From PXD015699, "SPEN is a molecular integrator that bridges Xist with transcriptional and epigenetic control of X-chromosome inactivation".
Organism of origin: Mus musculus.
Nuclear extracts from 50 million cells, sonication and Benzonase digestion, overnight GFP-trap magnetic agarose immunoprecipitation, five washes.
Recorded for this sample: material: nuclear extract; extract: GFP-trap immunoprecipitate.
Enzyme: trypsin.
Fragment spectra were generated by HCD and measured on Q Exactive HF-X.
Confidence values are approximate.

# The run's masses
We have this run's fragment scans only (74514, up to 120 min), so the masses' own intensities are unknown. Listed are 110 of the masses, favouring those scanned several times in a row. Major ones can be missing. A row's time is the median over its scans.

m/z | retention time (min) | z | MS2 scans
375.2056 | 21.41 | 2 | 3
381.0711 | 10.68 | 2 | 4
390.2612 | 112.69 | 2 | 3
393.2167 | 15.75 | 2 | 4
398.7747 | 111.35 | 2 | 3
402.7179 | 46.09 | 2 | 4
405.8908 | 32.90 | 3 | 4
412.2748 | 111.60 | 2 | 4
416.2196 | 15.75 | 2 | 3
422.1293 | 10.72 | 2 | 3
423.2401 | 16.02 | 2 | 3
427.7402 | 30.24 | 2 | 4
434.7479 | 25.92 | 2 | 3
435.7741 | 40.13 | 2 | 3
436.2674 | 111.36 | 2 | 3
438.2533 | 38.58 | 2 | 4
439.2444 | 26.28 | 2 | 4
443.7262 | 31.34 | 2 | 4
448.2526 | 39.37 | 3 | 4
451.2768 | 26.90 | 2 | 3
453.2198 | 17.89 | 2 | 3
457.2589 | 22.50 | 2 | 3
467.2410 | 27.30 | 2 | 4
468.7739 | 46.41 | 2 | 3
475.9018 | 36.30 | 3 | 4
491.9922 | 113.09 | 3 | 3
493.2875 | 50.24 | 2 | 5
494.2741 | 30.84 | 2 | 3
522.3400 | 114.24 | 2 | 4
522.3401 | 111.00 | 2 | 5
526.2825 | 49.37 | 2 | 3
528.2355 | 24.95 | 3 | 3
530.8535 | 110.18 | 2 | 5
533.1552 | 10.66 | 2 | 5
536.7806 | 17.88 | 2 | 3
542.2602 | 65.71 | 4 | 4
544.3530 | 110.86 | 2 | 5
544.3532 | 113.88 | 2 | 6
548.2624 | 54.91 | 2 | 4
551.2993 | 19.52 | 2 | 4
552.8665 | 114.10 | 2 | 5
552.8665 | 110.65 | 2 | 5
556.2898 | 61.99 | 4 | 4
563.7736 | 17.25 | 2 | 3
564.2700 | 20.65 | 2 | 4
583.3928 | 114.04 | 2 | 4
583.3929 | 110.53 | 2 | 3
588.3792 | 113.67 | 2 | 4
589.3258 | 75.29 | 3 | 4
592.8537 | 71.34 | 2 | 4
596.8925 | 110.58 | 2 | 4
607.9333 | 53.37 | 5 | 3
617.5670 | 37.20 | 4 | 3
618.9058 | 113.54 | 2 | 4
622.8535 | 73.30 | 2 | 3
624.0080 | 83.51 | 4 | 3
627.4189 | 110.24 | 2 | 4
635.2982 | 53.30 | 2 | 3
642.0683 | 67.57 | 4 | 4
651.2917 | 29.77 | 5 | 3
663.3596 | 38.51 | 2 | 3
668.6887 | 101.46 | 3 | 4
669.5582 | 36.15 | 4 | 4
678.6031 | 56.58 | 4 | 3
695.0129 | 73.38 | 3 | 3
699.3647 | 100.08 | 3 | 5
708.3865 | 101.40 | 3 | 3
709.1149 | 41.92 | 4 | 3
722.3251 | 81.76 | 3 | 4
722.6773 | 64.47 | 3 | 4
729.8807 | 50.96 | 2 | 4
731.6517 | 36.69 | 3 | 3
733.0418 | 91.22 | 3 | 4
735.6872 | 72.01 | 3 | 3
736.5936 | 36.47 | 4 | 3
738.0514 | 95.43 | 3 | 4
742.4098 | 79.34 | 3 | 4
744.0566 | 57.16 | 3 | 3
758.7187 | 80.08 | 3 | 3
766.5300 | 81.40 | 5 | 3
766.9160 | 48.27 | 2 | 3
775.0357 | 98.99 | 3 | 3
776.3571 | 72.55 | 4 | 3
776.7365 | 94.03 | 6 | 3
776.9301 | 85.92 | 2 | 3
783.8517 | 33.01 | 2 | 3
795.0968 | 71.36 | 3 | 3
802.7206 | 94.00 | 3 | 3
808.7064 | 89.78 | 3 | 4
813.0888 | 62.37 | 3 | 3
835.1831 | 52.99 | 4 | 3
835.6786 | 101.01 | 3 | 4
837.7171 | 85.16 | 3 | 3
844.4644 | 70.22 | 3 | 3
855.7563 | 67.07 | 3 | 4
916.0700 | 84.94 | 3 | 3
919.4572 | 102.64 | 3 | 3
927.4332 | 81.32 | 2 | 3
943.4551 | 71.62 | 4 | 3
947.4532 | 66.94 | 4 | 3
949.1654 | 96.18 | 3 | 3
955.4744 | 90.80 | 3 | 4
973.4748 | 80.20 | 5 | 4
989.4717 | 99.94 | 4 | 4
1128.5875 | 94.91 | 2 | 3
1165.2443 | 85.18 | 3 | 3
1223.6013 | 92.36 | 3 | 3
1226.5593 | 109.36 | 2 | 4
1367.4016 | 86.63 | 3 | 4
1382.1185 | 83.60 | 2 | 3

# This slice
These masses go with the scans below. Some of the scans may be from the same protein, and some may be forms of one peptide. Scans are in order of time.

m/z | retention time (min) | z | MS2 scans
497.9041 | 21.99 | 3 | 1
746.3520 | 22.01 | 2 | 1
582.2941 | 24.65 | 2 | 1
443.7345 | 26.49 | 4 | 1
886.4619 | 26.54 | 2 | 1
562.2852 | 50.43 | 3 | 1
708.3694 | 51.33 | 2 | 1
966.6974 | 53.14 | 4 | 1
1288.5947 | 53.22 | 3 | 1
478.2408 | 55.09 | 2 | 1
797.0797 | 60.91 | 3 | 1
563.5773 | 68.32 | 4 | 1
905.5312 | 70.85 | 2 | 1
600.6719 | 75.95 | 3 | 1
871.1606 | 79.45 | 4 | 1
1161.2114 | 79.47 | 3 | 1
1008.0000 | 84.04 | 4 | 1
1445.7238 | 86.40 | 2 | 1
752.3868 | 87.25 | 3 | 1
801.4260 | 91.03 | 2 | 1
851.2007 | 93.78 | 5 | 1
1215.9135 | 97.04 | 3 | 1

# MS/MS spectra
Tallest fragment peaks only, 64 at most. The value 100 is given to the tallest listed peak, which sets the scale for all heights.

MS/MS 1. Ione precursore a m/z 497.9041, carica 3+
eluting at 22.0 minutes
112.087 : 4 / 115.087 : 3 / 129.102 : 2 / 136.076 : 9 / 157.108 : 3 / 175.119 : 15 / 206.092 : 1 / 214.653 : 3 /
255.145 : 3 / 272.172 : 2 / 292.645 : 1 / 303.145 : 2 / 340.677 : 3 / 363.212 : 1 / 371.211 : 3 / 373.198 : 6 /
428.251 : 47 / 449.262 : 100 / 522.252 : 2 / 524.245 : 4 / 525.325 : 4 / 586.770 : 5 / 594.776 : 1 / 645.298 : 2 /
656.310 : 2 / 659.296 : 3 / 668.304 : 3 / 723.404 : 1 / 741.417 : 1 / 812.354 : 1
Ion assignments: imm(R-NH3) (112.087); imm(Y) (136.076); y1-H2O (157.108); y1 (175.119); b2-NH3 (303.145); y5++ (340.677); y8++ (522.252); y4 (524.245); y9++ (586.770); b9++ (594.776); y10-NH3++ (656.310); b10++ (659.296); b6 (812.354)
Possible identities:
* YREYAERGYER (prob. 0.99)

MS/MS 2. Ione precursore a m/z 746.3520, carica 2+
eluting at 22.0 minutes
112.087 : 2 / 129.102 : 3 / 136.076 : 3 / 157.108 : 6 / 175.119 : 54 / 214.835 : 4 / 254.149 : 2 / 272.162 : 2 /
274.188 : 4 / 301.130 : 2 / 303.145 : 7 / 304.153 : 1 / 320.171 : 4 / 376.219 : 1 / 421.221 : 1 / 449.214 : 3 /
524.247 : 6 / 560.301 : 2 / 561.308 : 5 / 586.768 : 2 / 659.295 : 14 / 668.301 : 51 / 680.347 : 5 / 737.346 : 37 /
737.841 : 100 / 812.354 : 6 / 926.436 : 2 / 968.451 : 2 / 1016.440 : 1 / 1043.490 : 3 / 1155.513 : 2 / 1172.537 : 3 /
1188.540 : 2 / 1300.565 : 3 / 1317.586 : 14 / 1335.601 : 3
The same neutral mass as scan 1, in a different charge state and at about the same time. The peaks in common include that scan's b6, b10++, y1, y4 and y9++.
Ion assignments: imm(R-NH3) (112.087); imm(Y) (136.076); y1-H2O (157.108); y1 (175.119); b2-NH3 (303.145); b2 (320.171); a3 (421.221); b3 (449.214); y4 (524.247); y9++ (586.768); b10++ (659.295); y5 (680.347); p-H2O++ (737.346); p-NH3++ (737.841); b6 (812.354); b7 (968.451); y8 (1043.490); y9-NH3 (1155.513); y9 (1172.537); b9 (1188.540); b10-NH3 (1300.565); b10 (1317.586)
Possible identities:
* YREYAERGYER (prob. 0.99)

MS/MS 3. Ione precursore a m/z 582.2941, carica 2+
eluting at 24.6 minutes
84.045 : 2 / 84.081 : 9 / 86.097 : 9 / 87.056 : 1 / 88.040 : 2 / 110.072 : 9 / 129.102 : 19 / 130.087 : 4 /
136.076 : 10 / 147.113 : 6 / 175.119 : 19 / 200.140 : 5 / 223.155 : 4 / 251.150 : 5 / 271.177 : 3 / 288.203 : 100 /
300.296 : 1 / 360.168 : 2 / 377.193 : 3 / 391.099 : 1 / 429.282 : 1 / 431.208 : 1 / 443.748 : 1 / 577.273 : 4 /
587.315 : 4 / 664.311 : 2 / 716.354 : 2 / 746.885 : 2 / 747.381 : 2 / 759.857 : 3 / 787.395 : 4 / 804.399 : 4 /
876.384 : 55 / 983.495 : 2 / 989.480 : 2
Ion assignments: imm(E-H2O) (84.045); imm(L/I) (86.097); imm(D) (88.040); imm(Y) (136.076); y1 (175.119); y2-NH3 (271.177); y2 (288.203); b3-NH3 (360.168); b3 (377.193); b4-NH3 (431.208); b5 (577.273); y5 (587.315); b6 (664.311); y6 (716.354); y7 (787.395); b8 (876.384); y9-NH3 (983.495)
Possible identities:
* YGRAESPDLR (prob. 0.99)

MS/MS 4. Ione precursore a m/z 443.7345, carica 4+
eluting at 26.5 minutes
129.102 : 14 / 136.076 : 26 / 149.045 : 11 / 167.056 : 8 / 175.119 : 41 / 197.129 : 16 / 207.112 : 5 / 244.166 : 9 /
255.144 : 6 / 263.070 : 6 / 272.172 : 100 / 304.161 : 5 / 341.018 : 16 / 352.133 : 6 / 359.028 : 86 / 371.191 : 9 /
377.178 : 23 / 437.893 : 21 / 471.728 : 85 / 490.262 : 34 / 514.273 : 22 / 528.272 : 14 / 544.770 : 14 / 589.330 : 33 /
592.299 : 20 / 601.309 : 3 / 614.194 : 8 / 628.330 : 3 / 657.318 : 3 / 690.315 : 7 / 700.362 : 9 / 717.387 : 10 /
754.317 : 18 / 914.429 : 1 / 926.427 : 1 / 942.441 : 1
Ion assignments: y1 (175.119); b6++ (371.191); y3 (377.178); b8++ (471.728); y4 (490.262); b9++ (528.272); y5 (589.330); b10++ (592.299); y6-NH3 (700.362); y6 (717.387); b8 (942.441)
Possible identities:
* RRANENSNIQVLSDR (prob. 0.99)

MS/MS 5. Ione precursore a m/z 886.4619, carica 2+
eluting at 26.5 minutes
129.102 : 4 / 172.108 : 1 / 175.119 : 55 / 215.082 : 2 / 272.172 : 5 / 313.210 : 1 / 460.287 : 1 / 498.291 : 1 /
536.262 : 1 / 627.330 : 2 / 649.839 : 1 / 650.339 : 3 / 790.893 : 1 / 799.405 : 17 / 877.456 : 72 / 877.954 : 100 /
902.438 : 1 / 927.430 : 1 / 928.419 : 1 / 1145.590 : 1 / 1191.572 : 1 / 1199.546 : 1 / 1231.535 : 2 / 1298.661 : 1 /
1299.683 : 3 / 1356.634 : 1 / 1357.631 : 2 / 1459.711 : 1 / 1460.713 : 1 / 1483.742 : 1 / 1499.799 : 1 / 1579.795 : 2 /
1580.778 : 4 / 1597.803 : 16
Ion assignments: y1 (175.119); b2 (313.210); b4 (498.291); b5 (627.330); b14-NH3++ (790.893); b14++ (799.405); p-H2O++ (877.456); p-NH3++ (877.954); y10 (1145.590); y13 (1459.711); y13 isotope (1460.713); b14-H2O (1579.795); b14-NH3 (1580.778); b14 (1597.803)
Possible identities:
* RRANENSNIQVLSDR (prob. 0.90)

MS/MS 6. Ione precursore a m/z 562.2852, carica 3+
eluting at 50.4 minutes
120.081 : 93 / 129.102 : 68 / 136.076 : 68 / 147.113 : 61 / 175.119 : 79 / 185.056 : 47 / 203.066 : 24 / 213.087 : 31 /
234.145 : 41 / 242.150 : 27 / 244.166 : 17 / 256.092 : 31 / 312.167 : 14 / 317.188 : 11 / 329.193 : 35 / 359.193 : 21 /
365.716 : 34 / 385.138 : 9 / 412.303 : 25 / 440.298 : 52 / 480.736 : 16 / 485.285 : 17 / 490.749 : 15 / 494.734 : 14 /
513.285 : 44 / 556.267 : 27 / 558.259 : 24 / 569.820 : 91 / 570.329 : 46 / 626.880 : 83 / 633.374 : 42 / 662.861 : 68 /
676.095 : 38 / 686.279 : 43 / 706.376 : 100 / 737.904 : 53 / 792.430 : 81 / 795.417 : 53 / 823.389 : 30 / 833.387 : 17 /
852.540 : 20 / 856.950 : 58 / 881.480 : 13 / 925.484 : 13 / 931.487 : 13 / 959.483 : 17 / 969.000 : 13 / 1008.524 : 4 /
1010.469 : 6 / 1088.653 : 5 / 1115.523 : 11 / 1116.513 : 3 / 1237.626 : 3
Ion assignments: y1 (175.119); b2-H2O (185.056); b2 (203.066); b3-H2O (256.092); y10++ (569.820); y11++ (662.861); y12++ (706.376); y9-NH3 (1008.524)
Possible identities:
* DSASWLQAAPRPTER (prob. 0.90)

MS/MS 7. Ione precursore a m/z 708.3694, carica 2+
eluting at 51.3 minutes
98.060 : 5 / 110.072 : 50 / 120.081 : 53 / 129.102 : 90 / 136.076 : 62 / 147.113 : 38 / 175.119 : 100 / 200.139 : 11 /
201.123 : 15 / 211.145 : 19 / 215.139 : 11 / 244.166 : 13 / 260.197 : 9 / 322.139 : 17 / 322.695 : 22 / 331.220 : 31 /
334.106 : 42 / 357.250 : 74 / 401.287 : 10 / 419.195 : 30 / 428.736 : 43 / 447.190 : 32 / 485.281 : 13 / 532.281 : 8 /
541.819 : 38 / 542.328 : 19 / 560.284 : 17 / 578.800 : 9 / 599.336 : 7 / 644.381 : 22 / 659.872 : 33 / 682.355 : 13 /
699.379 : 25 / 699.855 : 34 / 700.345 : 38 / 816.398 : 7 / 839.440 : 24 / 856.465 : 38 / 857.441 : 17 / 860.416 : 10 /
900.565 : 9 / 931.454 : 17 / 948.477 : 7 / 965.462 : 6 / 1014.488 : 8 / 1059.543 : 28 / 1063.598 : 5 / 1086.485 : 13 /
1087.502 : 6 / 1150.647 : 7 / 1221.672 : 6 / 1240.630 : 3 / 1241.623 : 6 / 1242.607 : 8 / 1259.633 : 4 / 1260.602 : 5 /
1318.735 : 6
Ion assignments: y1 (175.119); y2 (331.220); b3 (334.106); a4 (419.195); y7++ (428.736); b4 (447.190); y8++ (485.281); y9++ (541.819); y10++ (599.336); y5 (644.381); internal-PDEALR (682.355); p-NH3++ (699.855); y7-NH3 (839.440); y7 (856.465); b11 (1241.623)
Possible identities:
* MSDLIPDEALRR (prob. 0.99)

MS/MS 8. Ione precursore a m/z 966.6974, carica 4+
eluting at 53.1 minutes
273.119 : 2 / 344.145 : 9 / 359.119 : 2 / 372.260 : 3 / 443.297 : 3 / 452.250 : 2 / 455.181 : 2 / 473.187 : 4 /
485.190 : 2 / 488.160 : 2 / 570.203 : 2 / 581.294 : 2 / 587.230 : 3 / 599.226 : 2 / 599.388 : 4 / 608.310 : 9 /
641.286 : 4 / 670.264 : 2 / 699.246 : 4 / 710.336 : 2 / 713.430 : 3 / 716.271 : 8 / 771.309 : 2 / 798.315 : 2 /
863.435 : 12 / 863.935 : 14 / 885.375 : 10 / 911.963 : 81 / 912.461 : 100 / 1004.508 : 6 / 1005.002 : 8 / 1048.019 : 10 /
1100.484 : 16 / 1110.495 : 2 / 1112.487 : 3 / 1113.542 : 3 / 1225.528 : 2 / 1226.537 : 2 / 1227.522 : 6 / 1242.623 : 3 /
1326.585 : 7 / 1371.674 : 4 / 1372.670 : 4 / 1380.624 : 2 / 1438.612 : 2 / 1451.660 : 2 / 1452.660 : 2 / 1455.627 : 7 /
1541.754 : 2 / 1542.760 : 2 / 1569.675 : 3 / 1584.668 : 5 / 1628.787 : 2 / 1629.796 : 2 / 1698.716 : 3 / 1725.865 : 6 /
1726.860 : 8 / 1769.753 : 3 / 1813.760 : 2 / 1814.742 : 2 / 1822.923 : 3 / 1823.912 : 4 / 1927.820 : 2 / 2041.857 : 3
Ion assignments: internal-NAS (273.119); b3 (344.145); internal-DEN (359.119); y3 (372.260); y4 (443.297); internal-PPSGI (452.250); b4-H2O (455.181); b4 (473.187); internal-PEEE (485.190); internal-DENE (488.160); b5-NH3 (570.203); internal-PPSGIE (581.294); b5 (587.230); internal-PEEEN (599.226); y6 (599.388); y18+++ (608.310); internal-PEEENA (670.264); b6-NH3 (699.246); y7 (713.430); b6 (716.271); b7-NH3 (798.315); y17++ (863.435); y17++ isotope (863.935); b15++ (885.375); y18++ (911.963); y18++ isotope (912.461); y20++ (1004.508); y20++ isotope (1005.002); y21++ (1048.019); b9 (1100.484); y12 (1242.623); b11 (1326.585); y13 (1371.674); y13 isotope (1372.670); b12 (1455.627); b13 (1584.668); b14 (1698.716); y17 (1725.865); y17 isotope (1726.860); b15 (1769.753); y18 (1822.923); y18 isotope (1823.912); b17 (1927.820); b18 (2041.857)
Possible identities:
* DLDENEVERPEEENASANPPSGIEEEAAENGVAKPK (prob. 0.99)

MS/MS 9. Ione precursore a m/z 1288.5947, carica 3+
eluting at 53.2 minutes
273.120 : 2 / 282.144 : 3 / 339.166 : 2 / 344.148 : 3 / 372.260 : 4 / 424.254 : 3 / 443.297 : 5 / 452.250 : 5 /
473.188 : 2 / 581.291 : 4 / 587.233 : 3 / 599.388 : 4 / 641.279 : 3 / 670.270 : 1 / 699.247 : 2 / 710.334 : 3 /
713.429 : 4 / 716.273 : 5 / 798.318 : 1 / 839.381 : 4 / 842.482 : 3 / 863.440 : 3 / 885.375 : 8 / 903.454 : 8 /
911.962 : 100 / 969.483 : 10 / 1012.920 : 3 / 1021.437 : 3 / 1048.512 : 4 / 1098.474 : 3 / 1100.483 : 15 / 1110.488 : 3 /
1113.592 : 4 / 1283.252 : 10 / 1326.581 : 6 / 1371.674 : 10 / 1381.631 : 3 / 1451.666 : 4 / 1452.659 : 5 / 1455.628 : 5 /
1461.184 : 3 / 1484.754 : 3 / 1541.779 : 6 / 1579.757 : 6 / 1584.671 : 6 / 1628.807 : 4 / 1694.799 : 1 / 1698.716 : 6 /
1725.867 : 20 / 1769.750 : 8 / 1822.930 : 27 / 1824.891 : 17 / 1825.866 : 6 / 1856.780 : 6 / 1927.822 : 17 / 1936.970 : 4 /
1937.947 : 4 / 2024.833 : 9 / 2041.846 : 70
The same neutral mass as scan 8, at another charge and at about the same time. Shared peaks include scan 8's y4, y6, y7, y13, y17, y17++, y18 and y18++.
Ion assignments: internal-NAS (273.120); internal-PPS (282.144); internal-PPSG (339.166); b3 (344.148); y3 (372.260); y4 (443.297); internal-PPSGI (452.250); b4 (473.188); internal-PPSGIE (581.291); b5 (587.233); y6 (599.388); internal-PEEENA (670.270); b6-NH3 (699.247); y7 (713.429); b6 (716.273); b7-NH3 (798.318); y8 (842.482); y17++ (863.440); b15++ (885.375); y18-NH3++ (903.454); y18++ (911.962); b18-NH3++ (1012.920); b18++ (1021.437); b9 (1100.483); y11 (1113.592); b11 (1326.581); y13 (1371.674); b12 (1455.628); y14 (1484.754); y15 (1541.779); b13 (1584.671); y16 (1628.807); b14 (1698.716); y17 (1725.867); b15 (1769.750); y18 (1822.930); b16 (1856.780); b17 (1927.822); y19 (1936.970); b18-NH3 (2024.833); b18 (2041.846)
Possible identities:
* DLDENEVERPEEENASANPPSGIEEEAAENGVAKPK (prob. 0.99)

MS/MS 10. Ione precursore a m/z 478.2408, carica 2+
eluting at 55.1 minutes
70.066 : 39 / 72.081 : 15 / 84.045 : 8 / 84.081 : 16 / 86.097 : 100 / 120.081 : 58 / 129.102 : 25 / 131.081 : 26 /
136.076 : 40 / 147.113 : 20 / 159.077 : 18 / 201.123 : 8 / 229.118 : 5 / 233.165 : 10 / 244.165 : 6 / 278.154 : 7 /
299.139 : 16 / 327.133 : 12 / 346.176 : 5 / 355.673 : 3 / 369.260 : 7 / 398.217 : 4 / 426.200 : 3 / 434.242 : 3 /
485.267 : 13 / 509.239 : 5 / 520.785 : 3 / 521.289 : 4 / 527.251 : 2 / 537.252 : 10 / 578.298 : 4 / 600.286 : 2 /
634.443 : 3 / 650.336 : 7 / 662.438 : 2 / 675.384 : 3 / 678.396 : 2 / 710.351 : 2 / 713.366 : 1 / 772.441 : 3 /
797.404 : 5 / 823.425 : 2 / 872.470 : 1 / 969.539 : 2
Ion assignments: imm(V) (72.081); imm(K-NH3) (84.081); imm(L/I) (86.097); imm(F) (120.081); y1-H2O (129.102); a2 (131.081); y1 (147.113); b2 (159.077); y2 (278.154); y4 (434.242); y5 (537.252); y6 (650.336); y7 (797.404)
Possible identities:
* SAFLCGVMK (prob. 0.99)
Further peaks fit a co-eluting peptide: YYVTIIDAPGHRDFIK [z=4] - b2 (327.133); b3 (426.200); b4 (527.251); y5 (678.396); y7 (872.470)

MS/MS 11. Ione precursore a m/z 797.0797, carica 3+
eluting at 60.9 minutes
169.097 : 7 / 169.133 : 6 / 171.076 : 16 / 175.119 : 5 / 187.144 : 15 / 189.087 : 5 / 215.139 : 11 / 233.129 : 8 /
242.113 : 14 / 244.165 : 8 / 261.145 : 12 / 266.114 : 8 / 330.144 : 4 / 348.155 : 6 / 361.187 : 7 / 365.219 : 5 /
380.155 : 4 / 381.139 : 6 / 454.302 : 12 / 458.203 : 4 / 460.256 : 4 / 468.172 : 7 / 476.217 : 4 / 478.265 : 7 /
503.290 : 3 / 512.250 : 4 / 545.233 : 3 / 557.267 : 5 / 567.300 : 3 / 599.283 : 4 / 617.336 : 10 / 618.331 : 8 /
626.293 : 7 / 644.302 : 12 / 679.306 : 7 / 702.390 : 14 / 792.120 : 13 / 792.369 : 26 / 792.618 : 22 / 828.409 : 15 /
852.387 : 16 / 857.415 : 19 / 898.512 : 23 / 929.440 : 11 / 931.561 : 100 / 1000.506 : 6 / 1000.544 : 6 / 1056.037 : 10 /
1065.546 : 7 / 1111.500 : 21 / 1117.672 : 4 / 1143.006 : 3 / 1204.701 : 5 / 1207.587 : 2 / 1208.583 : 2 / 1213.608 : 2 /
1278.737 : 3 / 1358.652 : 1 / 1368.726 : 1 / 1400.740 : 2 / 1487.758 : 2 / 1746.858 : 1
Ion assignments: b2-H2O (171.076); b2 (189.087); b3-H2O (242.113); y2 (261.145); b6 (557.267); b13-H2O++ (644.302); b21-H2O++ (1056.037); y20++ (1065.546); b11 (1111.500); y12 (1278.737); b17 (1746.858)
Possible identities:
* TSAPAEAPRDDPPKAELPAITIE (prob. 0.90)

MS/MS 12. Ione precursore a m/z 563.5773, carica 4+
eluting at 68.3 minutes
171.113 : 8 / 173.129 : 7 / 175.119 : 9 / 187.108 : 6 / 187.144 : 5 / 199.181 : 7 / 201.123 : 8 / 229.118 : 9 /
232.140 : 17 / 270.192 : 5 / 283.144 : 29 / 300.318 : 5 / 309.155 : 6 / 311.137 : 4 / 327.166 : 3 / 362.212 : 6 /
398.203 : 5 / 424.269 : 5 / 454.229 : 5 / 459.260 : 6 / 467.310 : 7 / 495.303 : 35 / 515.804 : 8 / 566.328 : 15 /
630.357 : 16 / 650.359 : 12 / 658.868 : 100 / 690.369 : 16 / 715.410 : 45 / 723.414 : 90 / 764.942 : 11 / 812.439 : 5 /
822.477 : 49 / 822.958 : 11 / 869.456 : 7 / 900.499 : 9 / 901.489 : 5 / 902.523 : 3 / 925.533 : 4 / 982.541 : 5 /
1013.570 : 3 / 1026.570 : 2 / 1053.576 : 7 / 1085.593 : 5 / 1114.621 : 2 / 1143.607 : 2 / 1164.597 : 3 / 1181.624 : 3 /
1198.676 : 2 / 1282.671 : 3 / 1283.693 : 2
Ion assignments: internal-IG (171.113); internal-IS-CO (173.129); y1 (175.119); internal-IS (201.123); internal-ID (229.118); y2 (232.140); b2 (270.192); b7++ (362.212); b4 (424.269); internal-PGAID (454.229); y8++ (459.260); a5 (467.310); b5 (495.303); y9++ (515.804); y10++ (566.328); y11++ (630.357); y12-NH3++ (650.359); y12++ (658.868); y13++ (715.410); b7 (723.414); y14++ (764.942); b8 (822.477); y19-H2O++ (982.541); y9-NH3 (1013.570); y10-NH3 (1114.621)
Possible identities:
* RLPGAIDVIGQTITISRVEGR (prob. 0.99)

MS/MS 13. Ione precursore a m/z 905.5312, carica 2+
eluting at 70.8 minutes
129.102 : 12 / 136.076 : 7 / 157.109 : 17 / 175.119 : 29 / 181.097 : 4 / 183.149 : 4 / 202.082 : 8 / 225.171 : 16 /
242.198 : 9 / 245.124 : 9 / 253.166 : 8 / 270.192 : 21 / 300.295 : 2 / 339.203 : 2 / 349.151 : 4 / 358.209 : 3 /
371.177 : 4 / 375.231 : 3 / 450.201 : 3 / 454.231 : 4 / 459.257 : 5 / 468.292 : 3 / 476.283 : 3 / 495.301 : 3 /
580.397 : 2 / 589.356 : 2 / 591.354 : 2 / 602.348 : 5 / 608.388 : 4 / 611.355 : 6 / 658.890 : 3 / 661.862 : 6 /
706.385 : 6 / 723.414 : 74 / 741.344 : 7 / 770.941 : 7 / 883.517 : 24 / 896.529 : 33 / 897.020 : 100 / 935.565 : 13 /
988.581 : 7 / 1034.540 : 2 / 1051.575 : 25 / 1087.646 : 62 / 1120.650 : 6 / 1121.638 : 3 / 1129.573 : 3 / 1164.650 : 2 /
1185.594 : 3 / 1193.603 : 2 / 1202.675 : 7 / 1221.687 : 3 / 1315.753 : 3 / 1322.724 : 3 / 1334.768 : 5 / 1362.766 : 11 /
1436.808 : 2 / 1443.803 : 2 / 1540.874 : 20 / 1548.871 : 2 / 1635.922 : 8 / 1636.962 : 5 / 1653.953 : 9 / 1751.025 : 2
Relative to scan 12, this peptide measures about 441.23 Da lighter. Shared peaks include that scan's b2, b5, b7 and y1.
Ion assignments: y1-H2O (157.109); y1 (175.119); a2 (242.198); y2-NH3 (245.124); b2-NH3 (253.166); b2 (270.192); internal-LPGA (339.203); y3-NH3 (358.209); y3 (375.231); internal-PGAID (454.231); y4-NH3 (459.257); b9++ (468.292); y4 (476.283); b5 (495.301); a6 (580.397); y5 (589.356); b6-NH3 (591.354); b12-H2O++ (602.348); b6 (608.388); b12++ (611.355); b13-H2O++ (658.890); b7-NH3 (706.385); b7 (723.414); y15++ (770.941); p-H2O++ (896.529); p-NH3++ (897.020); b9 (935.565); y9 (988.581); y10 (1087.646); b11 (1120.650); y11 (1202.675); b12 (1221.687); y12 (1315.753); b13 (1334.768); y14 (1443.803); y15 (1540.874); b16 (1635.922); y16 (1653.953)
Possible identities:
* RLPGAIDVIGQTITISR (prob. 0.99)
Further peaks fit a co-eluting peptide: SNFTPTLPPISENGPLK [z=2] - b2 (202.082); b3 (349.151); b4 (450.201); y10 (1051.575); y13 (1362.766)

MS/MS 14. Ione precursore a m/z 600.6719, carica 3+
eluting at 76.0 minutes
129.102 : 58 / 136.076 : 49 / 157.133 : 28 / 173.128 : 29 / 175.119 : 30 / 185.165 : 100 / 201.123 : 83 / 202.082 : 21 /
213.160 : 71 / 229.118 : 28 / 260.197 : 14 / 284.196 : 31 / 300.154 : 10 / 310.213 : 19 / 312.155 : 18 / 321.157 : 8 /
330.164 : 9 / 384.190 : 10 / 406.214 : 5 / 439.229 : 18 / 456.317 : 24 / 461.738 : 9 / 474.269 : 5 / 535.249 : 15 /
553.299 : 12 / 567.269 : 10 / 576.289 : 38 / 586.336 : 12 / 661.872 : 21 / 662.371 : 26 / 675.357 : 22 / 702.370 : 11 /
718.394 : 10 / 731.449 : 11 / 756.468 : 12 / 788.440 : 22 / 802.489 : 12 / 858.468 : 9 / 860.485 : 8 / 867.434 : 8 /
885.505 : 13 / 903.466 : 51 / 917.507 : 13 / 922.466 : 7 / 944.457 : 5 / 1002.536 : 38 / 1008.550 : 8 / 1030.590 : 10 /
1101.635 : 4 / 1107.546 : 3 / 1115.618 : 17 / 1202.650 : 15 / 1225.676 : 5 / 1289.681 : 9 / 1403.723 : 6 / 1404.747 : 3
Ion assignments: imm(Y) (136.076); internal-SL-CO (173.128); y1 (175.119); a2 (185.165); internal-SL (201.123); internal-NS (202.082); b2 (213.160); internal-DL (229.118); b3 (284.196); y3 (439.229); y4 (576.289); y5 (675.357); y12++ (702.370); y6 (788.440); y7 (903.466); y8 (1002.536); y9 (1115.618); y10 (1202.650); y11 (1289.681); y12 (1403.723)
Possible identities:
* VLALNSSLVDLVHYTR (prob. 0.99)
Further peaks fit a co-eluting peptide: VALDALVLQMK [z=2] - y3 (406.214); y6 (731.449); y7 (802.489); y8 (917.507); y9 (1030.590); y10 (1101.635)

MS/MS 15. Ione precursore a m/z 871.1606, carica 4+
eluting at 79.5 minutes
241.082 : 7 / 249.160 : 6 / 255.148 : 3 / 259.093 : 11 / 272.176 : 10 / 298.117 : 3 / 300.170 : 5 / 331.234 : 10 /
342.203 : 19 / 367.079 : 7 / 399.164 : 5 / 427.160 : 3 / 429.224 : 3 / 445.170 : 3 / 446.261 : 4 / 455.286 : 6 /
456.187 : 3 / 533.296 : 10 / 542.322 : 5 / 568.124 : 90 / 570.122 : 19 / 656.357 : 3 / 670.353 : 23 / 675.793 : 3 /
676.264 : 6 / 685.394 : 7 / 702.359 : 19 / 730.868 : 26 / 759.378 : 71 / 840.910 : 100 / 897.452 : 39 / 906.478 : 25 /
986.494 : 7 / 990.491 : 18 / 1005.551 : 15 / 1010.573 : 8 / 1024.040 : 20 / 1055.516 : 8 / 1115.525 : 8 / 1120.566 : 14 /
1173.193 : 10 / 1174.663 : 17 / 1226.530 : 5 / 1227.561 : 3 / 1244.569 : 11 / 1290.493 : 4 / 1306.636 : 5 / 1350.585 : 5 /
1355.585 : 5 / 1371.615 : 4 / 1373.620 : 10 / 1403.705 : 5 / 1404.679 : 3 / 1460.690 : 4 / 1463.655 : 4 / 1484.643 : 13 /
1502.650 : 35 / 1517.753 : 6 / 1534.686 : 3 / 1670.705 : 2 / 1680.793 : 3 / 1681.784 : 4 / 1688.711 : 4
Ion assignments: internal-EE-H2O (241.082); internal-EE (259.093); internal-WL-CO (272.176); internal-WL (300.170); y3 (331.234); b3 (342.203); internal-PWD (399.164); internal-EEW-H2O (427.160); internal-EEW (445.170); y4 (446.261); b4 (455.286); internal-GPWD (456.187); y5 (533.296); b5 (542.322); b7 (656.357); y6 (670.353); y12++ (702.359); y13++ (730.868); y14++ (759.378); y15++ (840.910); y16++ (897.452); y8 (906.478); y17++ (990.491); y9 (1005.551); b12 (1115.525); y10 (1120.566); b13 (1244.569); y11 (1306.636); b14-H2O (1355.585); b14 (1373.620); y12 (1403.705); b15-H2O (1484.643); b15 (1502.650); y14 (1517.753); b16-H2O (1670.705); y15 (1680.793); y15 isotope (1681.784); b16 (1688.711)
Possible identities:
* LVELSGGTGGDEEEEWLYGGPWDVHVHSDLAK (prob. 0.99)

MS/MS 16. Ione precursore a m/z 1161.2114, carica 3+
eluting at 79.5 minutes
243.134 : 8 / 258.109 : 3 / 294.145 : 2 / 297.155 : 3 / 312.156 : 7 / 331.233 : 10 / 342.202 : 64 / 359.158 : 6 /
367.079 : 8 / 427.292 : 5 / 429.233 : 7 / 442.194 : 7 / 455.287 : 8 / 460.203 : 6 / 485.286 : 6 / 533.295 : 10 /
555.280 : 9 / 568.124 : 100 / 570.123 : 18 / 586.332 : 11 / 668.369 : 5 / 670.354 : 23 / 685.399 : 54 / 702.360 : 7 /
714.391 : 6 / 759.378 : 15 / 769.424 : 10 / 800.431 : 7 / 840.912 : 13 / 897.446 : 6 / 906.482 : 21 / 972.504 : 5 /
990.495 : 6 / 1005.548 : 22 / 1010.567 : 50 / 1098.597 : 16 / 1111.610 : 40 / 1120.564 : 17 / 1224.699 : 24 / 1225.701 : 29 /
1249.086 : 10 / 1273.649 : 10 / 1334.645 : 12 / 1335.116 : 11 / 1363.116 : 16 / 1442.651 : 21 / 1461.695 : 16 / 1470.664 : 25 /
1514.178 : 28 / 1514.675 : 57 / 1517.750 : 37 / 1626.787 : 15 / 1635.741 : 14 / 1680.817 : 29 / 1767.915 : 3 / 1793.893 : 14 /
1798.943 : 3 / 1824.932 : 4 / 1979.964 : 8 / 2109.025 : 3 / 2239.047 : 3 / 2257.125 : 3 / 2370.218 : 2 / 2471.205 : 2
Same neutral mass as scan 15, at another charge and at about the same time. Recurring here: scan 15's y10, y12++, y14, y14++, y15, y15++, y16++ and y17++.
Ion assignments: y3 (331.233); b3 (342.202); a4 (427.292); y4-NH3 (429.233); b4 (455.287); y5 (533.295); y6 (670.354); y12++ (702.360); y14++ (759.378); y7 (769.424); y15++ (840.912); y16++ (897.446); y8 (906.482); y17++ (990.495); y9 (1005.548); y10 (1120.564); y24++ (1363.116); y27++ (1470.664); y28++ (1514.178); y28++ isotope (1514.675); y14 (1517.750); y15 (1680.817); y16 (1793.893); y17 (1979.964); y18 (2109.025)
Possible identities:
* LVELSGGTGGDEEEEWLYGGPWDVHVHSDLAK (prob. 0.98)

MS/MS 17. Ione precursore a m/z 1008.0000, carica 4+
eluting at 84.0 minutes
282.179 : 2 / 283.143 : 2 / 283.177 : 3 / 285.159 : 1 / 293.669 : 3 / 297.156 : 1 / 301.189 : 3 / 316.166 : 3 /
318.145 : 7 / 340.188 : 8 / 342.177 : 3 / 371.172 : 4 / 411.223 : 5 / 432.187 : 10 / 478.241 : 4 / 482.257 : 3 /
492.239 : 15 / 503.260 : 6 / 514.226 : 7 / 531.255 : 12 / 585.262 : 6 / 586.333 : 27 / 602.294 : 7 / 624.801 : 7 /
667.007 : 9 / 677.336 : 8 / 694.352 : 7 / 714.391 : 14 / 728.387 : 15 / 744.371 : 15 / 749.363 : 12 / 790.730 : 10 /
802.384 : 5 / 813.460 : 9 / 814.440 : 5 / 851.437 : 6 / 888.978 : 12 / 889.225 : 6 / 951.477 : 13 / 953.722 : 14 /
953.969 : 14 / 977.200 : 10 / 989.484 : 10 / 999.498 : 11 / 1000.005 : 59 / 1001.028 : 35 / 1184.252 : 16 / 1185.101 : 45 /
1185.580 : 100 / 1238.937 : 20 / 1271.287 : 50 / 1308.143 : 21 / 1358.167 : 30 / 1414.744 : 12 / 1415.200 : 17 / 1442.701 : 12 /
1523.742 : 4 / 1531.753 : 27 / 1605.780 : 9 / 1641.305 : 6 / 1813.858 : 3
Ion assignments: internal-NVA (285.159); b3 (316.166); internal-PYG (318.145); internal-GNVA (342.177); internal-PSW (371.172); internal-PYGN (432.187); internal-PYGNV (531.255); internal-PYGNVA (602.294); y16+++ (667.007); y5 (728.387); y11++ (744.371); b7 (749.363); b8-H2O (802.384); y13++ (851.437); y15++ (951.477); y16++ (1000.005); y31+++ (1184.252); y19++ (1185.101); y23++ (1358.167); y26++ (1531.753)
Possible identities:
* AFPYGNVAFPHLTSSAPSWPSLVDTTKQWDYYARR (prob. 0.90)

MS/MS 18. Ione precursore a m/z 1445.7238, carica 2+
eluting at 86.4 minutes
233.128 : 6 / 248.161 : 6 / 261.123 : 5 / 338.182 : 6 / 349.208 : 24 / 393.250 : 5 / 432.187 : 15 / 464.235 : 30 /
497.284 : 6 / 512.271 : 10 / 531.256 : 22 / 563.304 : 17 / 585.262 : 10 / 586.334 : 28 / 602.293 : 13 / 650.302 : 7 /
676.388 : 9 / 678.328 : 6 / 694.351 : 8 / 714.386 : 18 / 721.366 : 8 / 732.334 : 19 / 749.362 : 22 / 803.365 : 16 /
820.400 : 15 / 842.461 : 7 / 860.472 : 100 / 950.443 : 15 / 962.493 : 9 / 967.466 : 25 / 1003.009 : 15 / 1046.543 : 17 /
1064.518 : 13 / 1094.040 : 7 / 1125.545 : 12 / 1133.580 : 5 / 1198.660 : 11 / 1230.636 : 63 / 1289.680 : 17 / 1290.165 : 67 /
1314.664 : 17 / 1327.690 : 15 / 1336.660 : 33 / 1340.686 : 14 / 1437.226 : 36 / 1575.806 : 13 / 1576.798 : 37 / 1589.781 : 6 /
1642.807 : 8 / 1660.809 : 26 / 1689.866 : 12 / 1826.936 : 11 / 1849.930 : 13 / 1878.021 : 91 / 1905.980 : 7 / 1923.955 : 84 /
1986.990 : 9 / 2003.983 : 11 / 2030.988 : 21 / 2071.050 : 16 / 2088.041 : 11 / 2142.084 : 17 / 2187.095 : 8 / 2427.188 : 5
Ion assignments: internal-PY-CO (233.128); y2 (248.161); internal-PY (261.123); y3 (349.208); internal-PYGN (432.187); y4 (464.235); internal-PSLVD (512.271); internal-PYGNV (531.256); y5 (563.304); internal-PYGNVA (602.293); y6 (676.388); a7 (721.366); b7-NH3 (732.334); b7 (749.362); b8-NH3 (803.365); b8 (820.400); y8-H2O (842.461); y8 (860.472); b9-NH3 (950.443); y18++ (962.493); b9 (967.466); y9 (1046.543); b10 (1064.518); y10 (1133.580); y11 (1230.636); b12 (1314.664); y25++ (1336.660); y15 (1576.798); b15 (1589.781); b16-H2O (1642.807); b16 (1660.809); y16 (1689.866); y17 (1826.936); y18-H2O (1905.980); b19 (2030.988); y19 (2071.050); y20 (2142.084)
Possible identities:
* AFPYGNVAFPHLTSSAPSWPSLVDTTK (prob. 0.99)

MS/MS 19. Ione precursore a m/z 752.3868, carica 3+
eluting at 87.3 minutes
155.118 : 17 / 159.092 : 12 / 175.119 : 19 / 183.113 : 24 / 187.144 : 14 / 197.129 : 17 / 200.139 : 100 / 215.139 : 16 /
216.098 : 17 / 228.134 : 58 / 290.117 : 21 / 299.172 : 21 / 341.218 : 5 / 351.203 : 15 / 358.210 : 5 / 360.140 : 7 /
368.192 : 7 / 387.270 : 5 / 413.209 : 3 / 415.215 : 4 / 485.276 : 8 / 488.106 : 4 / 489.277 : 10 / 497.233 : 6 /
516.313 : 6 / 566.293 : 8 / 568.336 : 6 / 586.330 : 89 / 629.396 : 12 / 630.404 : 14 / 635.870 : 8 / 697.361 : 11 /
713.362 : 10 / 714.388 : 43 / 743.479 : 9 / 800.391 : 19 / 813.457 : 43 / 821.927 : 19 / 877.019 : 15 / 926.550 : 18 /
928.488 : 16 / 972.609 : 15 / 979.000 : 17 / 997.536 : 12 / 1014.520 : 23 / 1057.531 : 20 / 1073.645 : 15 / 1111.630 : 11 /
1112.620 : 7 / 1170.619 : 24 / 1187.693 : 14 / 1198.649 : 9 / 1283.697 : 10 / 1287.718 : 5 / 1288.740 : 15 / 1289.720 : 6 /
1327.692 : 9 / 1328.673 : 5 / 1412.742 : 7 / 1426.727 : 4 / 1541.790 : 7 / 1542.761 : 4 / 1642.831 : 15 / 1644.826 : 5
Ion assignments: a2 (200.139); internal-NT (216.098); b2 (228.134); b3 (299.172); y3 (351.203); internal-TEE (360.140); b4 (413.209); b5-NH3 (497.233); y5 (566.293); y6 (713.362); y7 (800.391); y14++ (821.927); y8 (928.488); y17++ (979.000); y18++ (1014.520); y9 (1057.531); y10 (1170.619); y11 (1283.697); y12 (1412.742); y13 (1541.790); y14 (1642.831)
Possible identities:
* NLANTVTEEILEKSFSQFGK (prob. 0.99)

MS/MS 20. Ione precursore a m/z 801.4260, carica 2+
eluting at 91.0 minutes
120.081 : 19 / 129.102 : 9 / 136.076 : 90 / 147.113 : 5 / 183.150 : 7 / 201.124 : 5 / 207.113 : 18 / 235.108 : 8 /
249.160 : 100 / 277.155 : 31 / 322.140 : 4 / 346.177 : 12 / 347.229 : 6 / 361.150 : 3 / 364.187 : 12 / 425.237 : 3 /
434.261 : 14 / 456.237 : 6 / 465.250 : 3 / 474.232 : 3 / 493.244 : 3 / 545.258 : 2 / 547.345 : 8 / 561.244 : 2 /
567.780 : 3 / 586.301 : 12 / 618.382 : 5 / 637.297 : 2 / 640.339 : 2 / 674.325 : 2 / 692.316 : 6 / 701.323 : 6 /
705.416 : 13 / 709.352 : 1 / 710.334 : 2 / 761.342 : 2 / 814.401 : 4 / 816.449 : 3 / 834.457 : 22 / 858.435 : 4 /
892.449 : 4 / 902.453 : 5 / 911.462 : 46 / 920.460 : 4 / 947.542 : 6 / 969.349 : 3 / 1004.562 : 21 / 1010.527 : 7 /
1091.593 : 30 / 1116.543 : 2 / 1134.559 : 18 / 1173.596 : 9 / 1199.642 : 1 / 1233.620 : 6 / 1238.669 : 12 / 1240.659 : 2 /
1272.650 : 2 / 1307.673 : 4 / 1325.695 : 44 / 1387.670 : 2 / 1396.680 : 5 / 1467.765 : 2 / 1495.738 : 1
Ion assignments: imm(F) (120.081); y1-H2O (129.102); imm(Y) (136.076); y1 (147.113); internal-IS (201.124); internal-SF-CO (207.113); internal-SF (235.108); a2 (249.160); b2 (277.155); internal-SFS (322.140); b3-H2O (346.177); y3 (347.229); b3 (364.187); y4 (434.261); b4-H2O (493.244); y5 (547.345); y6 (618.382); b6-H2O (637.297); y7 (705.416); y8-H2O (816.449); y8 (834.457); y9 (947.542); y10 (1004.562); y11 (1091.593); y12 (1238.669); y13-H2O (1307.673); y13 (1325.695)
Possible identities:
* YISFSGIESALSSLK (prob. 0.99)

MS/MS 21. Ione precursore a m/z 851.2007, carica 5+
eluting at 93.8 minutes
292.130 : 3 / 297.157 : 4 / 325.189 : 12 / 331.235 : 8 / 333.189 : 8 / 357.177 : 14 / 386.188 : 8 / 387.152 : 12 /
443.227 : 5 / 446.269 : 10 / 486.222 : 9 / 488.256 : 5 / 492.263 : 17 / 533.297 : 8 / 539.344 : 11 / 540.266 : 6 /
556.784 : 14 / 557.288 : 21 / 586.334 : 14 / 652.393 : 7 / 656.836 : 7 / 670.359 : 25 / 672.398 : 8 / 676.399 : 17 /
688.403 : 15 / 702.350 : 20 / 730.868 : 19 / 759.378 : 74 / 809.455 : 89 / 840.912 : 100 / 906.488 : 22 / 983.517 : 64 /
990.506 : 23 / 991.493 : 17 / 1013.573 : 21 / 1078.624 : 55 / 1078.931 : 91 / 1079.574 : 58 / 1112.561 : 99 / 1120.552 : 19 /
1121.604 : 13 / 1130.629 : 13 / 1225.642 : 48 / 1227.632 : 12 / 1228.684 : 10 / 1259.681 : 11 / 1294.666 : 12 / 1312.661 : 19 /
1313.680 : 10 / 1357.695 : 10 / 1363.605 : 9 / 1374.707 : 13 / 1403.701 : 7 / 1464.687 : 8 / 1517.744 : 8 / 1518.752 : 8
Relative to scan 15, this peptide measures about 770.35 Da heavier. The peaks in common include that scan's y10, y12, y12++, y13++, y14, y14++, y15++ and y17++. Moved by the same mass: scan 15's b3 to 1112.561 (b10 here), b4 to 1225.642 (b11 here), b5 to 1312.661 (b12 here).
Ion assignments: y3 (331.235); internal-AGEV (357.177); b7++ (386.188); b4 (387.152); y4 (446.269); b5 (486.222); b9++ (492.263); y5 (533.297); b10++ (556.784); b12++ (656.836); y6 (670.359); y12++ (702.350); y13++ (730.868); y14++ (759.378); y15++ (840.912); y8 (906.488); b9 (983.517); y17++ (990.506); b10 (1112.561); y10 (1120.552); b11 (1225.642); b12-H2O (1294.666); b12 (1312.661); y12 (1403.701); b28-H2O++ (1464.687); y14 (1517.744); y14 isotope (1518.752)
Possible identities:
* [Acetyl]-SAGEVERLVELSGGTGGDEEEEWLYGGPWDVHVHSDLAK (prob. 0.90)

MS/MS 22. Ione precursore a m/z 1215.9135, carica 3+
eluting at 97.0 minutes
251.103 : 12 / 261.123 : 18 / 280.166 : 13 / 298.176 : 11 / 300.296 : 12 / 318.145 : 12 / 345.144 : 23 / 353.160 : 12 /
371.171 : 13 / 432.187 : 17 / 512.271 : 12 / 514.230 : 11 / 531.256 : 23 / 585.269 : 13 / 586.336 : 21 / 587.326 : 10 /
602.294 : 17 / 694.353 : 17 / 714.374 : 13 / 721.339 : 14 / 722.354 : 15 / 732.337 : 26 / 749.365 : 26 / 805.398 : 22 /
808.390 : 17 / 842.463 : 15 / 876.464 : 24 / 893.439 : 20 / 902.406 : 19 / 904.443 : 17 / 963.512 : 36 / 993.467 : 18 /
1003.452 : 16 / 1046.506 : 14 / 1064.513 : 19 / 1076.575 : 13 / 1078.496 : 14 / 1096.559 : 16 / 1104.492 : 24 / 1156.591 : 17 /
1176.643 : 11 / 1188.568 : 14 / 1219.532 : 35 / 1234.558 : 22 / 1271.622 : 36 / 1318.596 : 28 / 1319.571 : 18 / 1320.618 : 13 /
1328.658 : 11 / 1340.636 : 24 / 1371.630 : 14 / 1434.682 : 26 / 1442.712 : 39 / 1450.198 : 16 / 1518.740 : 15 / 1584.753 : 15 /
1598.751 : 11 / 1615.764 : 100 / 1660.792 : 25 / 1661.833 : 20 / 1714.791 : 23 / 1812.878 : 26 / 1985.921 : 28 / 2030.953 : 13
Compared with scan 17, the neutral mass is about 383.25 Da lighter. The peaks in common include scan 17's b7. Moved by the same mass, divided by the ion's charge: scan 17's y5 to 345.144 (y2 here), y16++ to 808.390 (y13++ here), y19++ to 993.467 (y16++ here).
Ion assignments: internal-PY (261.123); internal-PSL-H2O (280.166); internal-PSL (298.176); internal-PYG (318.145); y2 (345.144); internal-PSW-H2O (353.160); internal-PSW (371.171); internal-PYGN (432.187); internal-PSLVD (512.271); internal-PYGNV (531.256); internal-PYGNVA (602.294); b7-NH3 (732.337); b7 (749.365); y13++ (808.390); y6 (902.406); y16++ (993.467); y7 (1003.452); b10-H2O (1046.506); b10 (1064.513); y8 (1104.492); y9 (1219.532); b24++ (1271.622); y10 (1318.596); y12 (1518.740); b29-H2O++ (1584.753); y13-NH3 (1598.751); y13 (1615.764); b16 (1660.792); y16 (1985.921); b19 (2030.953)
Possible identities:
* AFPYGNVAFPHLTSSAPSWPSLVDTTKQWDYY (prob. 0.90)

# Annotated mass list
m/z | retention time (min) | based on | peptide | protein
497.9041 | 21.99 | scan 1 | YREYAERGYER | Fip1l1
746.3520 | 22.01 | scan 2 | YREYAERGYER | Fip1l1
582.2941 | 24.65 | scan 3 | YGRAESPDLR | Fip1l1
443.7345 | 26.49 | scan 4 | RRANENSNIQVLSDR | Fip1l1
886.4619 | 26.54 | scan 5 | RRANENSNIQVLSDR | Fip1l1
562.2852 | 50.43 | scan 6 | DSASWLQAAPRPTER | Rexo1
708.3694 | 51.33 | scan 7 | MSDLIPDEALRR | Nsmce2
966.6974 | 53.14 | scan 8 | DLDENEVERPEEENASANPPSGIEEEAAENGVAKPK | Fip1l1
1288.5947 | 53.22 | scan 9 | DLDENEVERPEEENASANPPSGIEEEAAENGVAKPK | Fip1l1
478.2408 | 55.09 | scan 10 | SAFLCGVMK | Syncrip
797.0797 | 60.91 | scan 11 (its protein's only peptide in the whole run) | TSAPAEAPRDDPPKAELPAITIE | Zbtb44 (rests on one peptide)
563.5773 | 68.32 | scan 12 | RLPGAIDVIGQTITISRVEGR | Fip1l1
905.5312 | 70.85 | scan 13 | RLPGAIDVIGQTITISR | Fip1l1
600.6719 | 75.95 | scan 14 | VLALNSSLVDLVHYTR | Aff1
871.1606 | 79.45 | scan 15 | LVELSGGTGGDEEEEWLYGGPWDVHVHSDLAK | Fip1l1
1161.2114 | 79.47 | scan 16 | LVELSGGTGGDEEEEWLYGGPWDVHVHSDLAK | Fip1l1
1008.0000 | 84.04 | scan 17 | AFPYGNVAFPHLTSSAPSWPSLVDTTKQWDYYARR | Fip1l1
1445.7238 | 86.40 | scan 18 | AFPYGNVAFPHLTSSAPSWPSLVDTTK | Fip1l1
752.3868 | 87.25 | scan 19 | NLANTVTEEILEKSFSQFGK | Syncrip
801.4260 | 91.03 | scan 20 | YISFSGIESALSSLK | Nsmce2
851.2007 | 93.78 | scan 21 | [Acetyl]-SAGEVERLVELSGGTGGDEEEEWLYGGPWDVHVHSDLAK | Fip1l1
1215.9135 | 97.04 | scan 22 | AFPYGNVAFPHLTSSAPSWPSLVDTTKQWDYY | Fip1l1

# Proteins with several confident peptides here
- Scans 1, 2, 3, 4, 5, 8, 9, 12, 13, 15, 16, 17, 18, 21 and 22: 11 peptides of Pre-mRNA 3'-end-processing factor FIP1 (Fip1l1, Q9D824). These scans cover residues 2-76, 275-320, 408-442 and 494-504 of its 581 residues.
- Scans 7 and 20: 2 peptides of E3 SUMO-protein ligase NSE2 (Nsmce2, Q91VT1). These scans cover residues 14-28 and 222-233 of its 247 residues.
- Scans 10 and 19: 2 peptides of Heterogeneous nuclear ribonucleoprotein Q (Syncrip, Q7TMK9). These scans cover residues 92-100 and 344-363 of its 623 residues.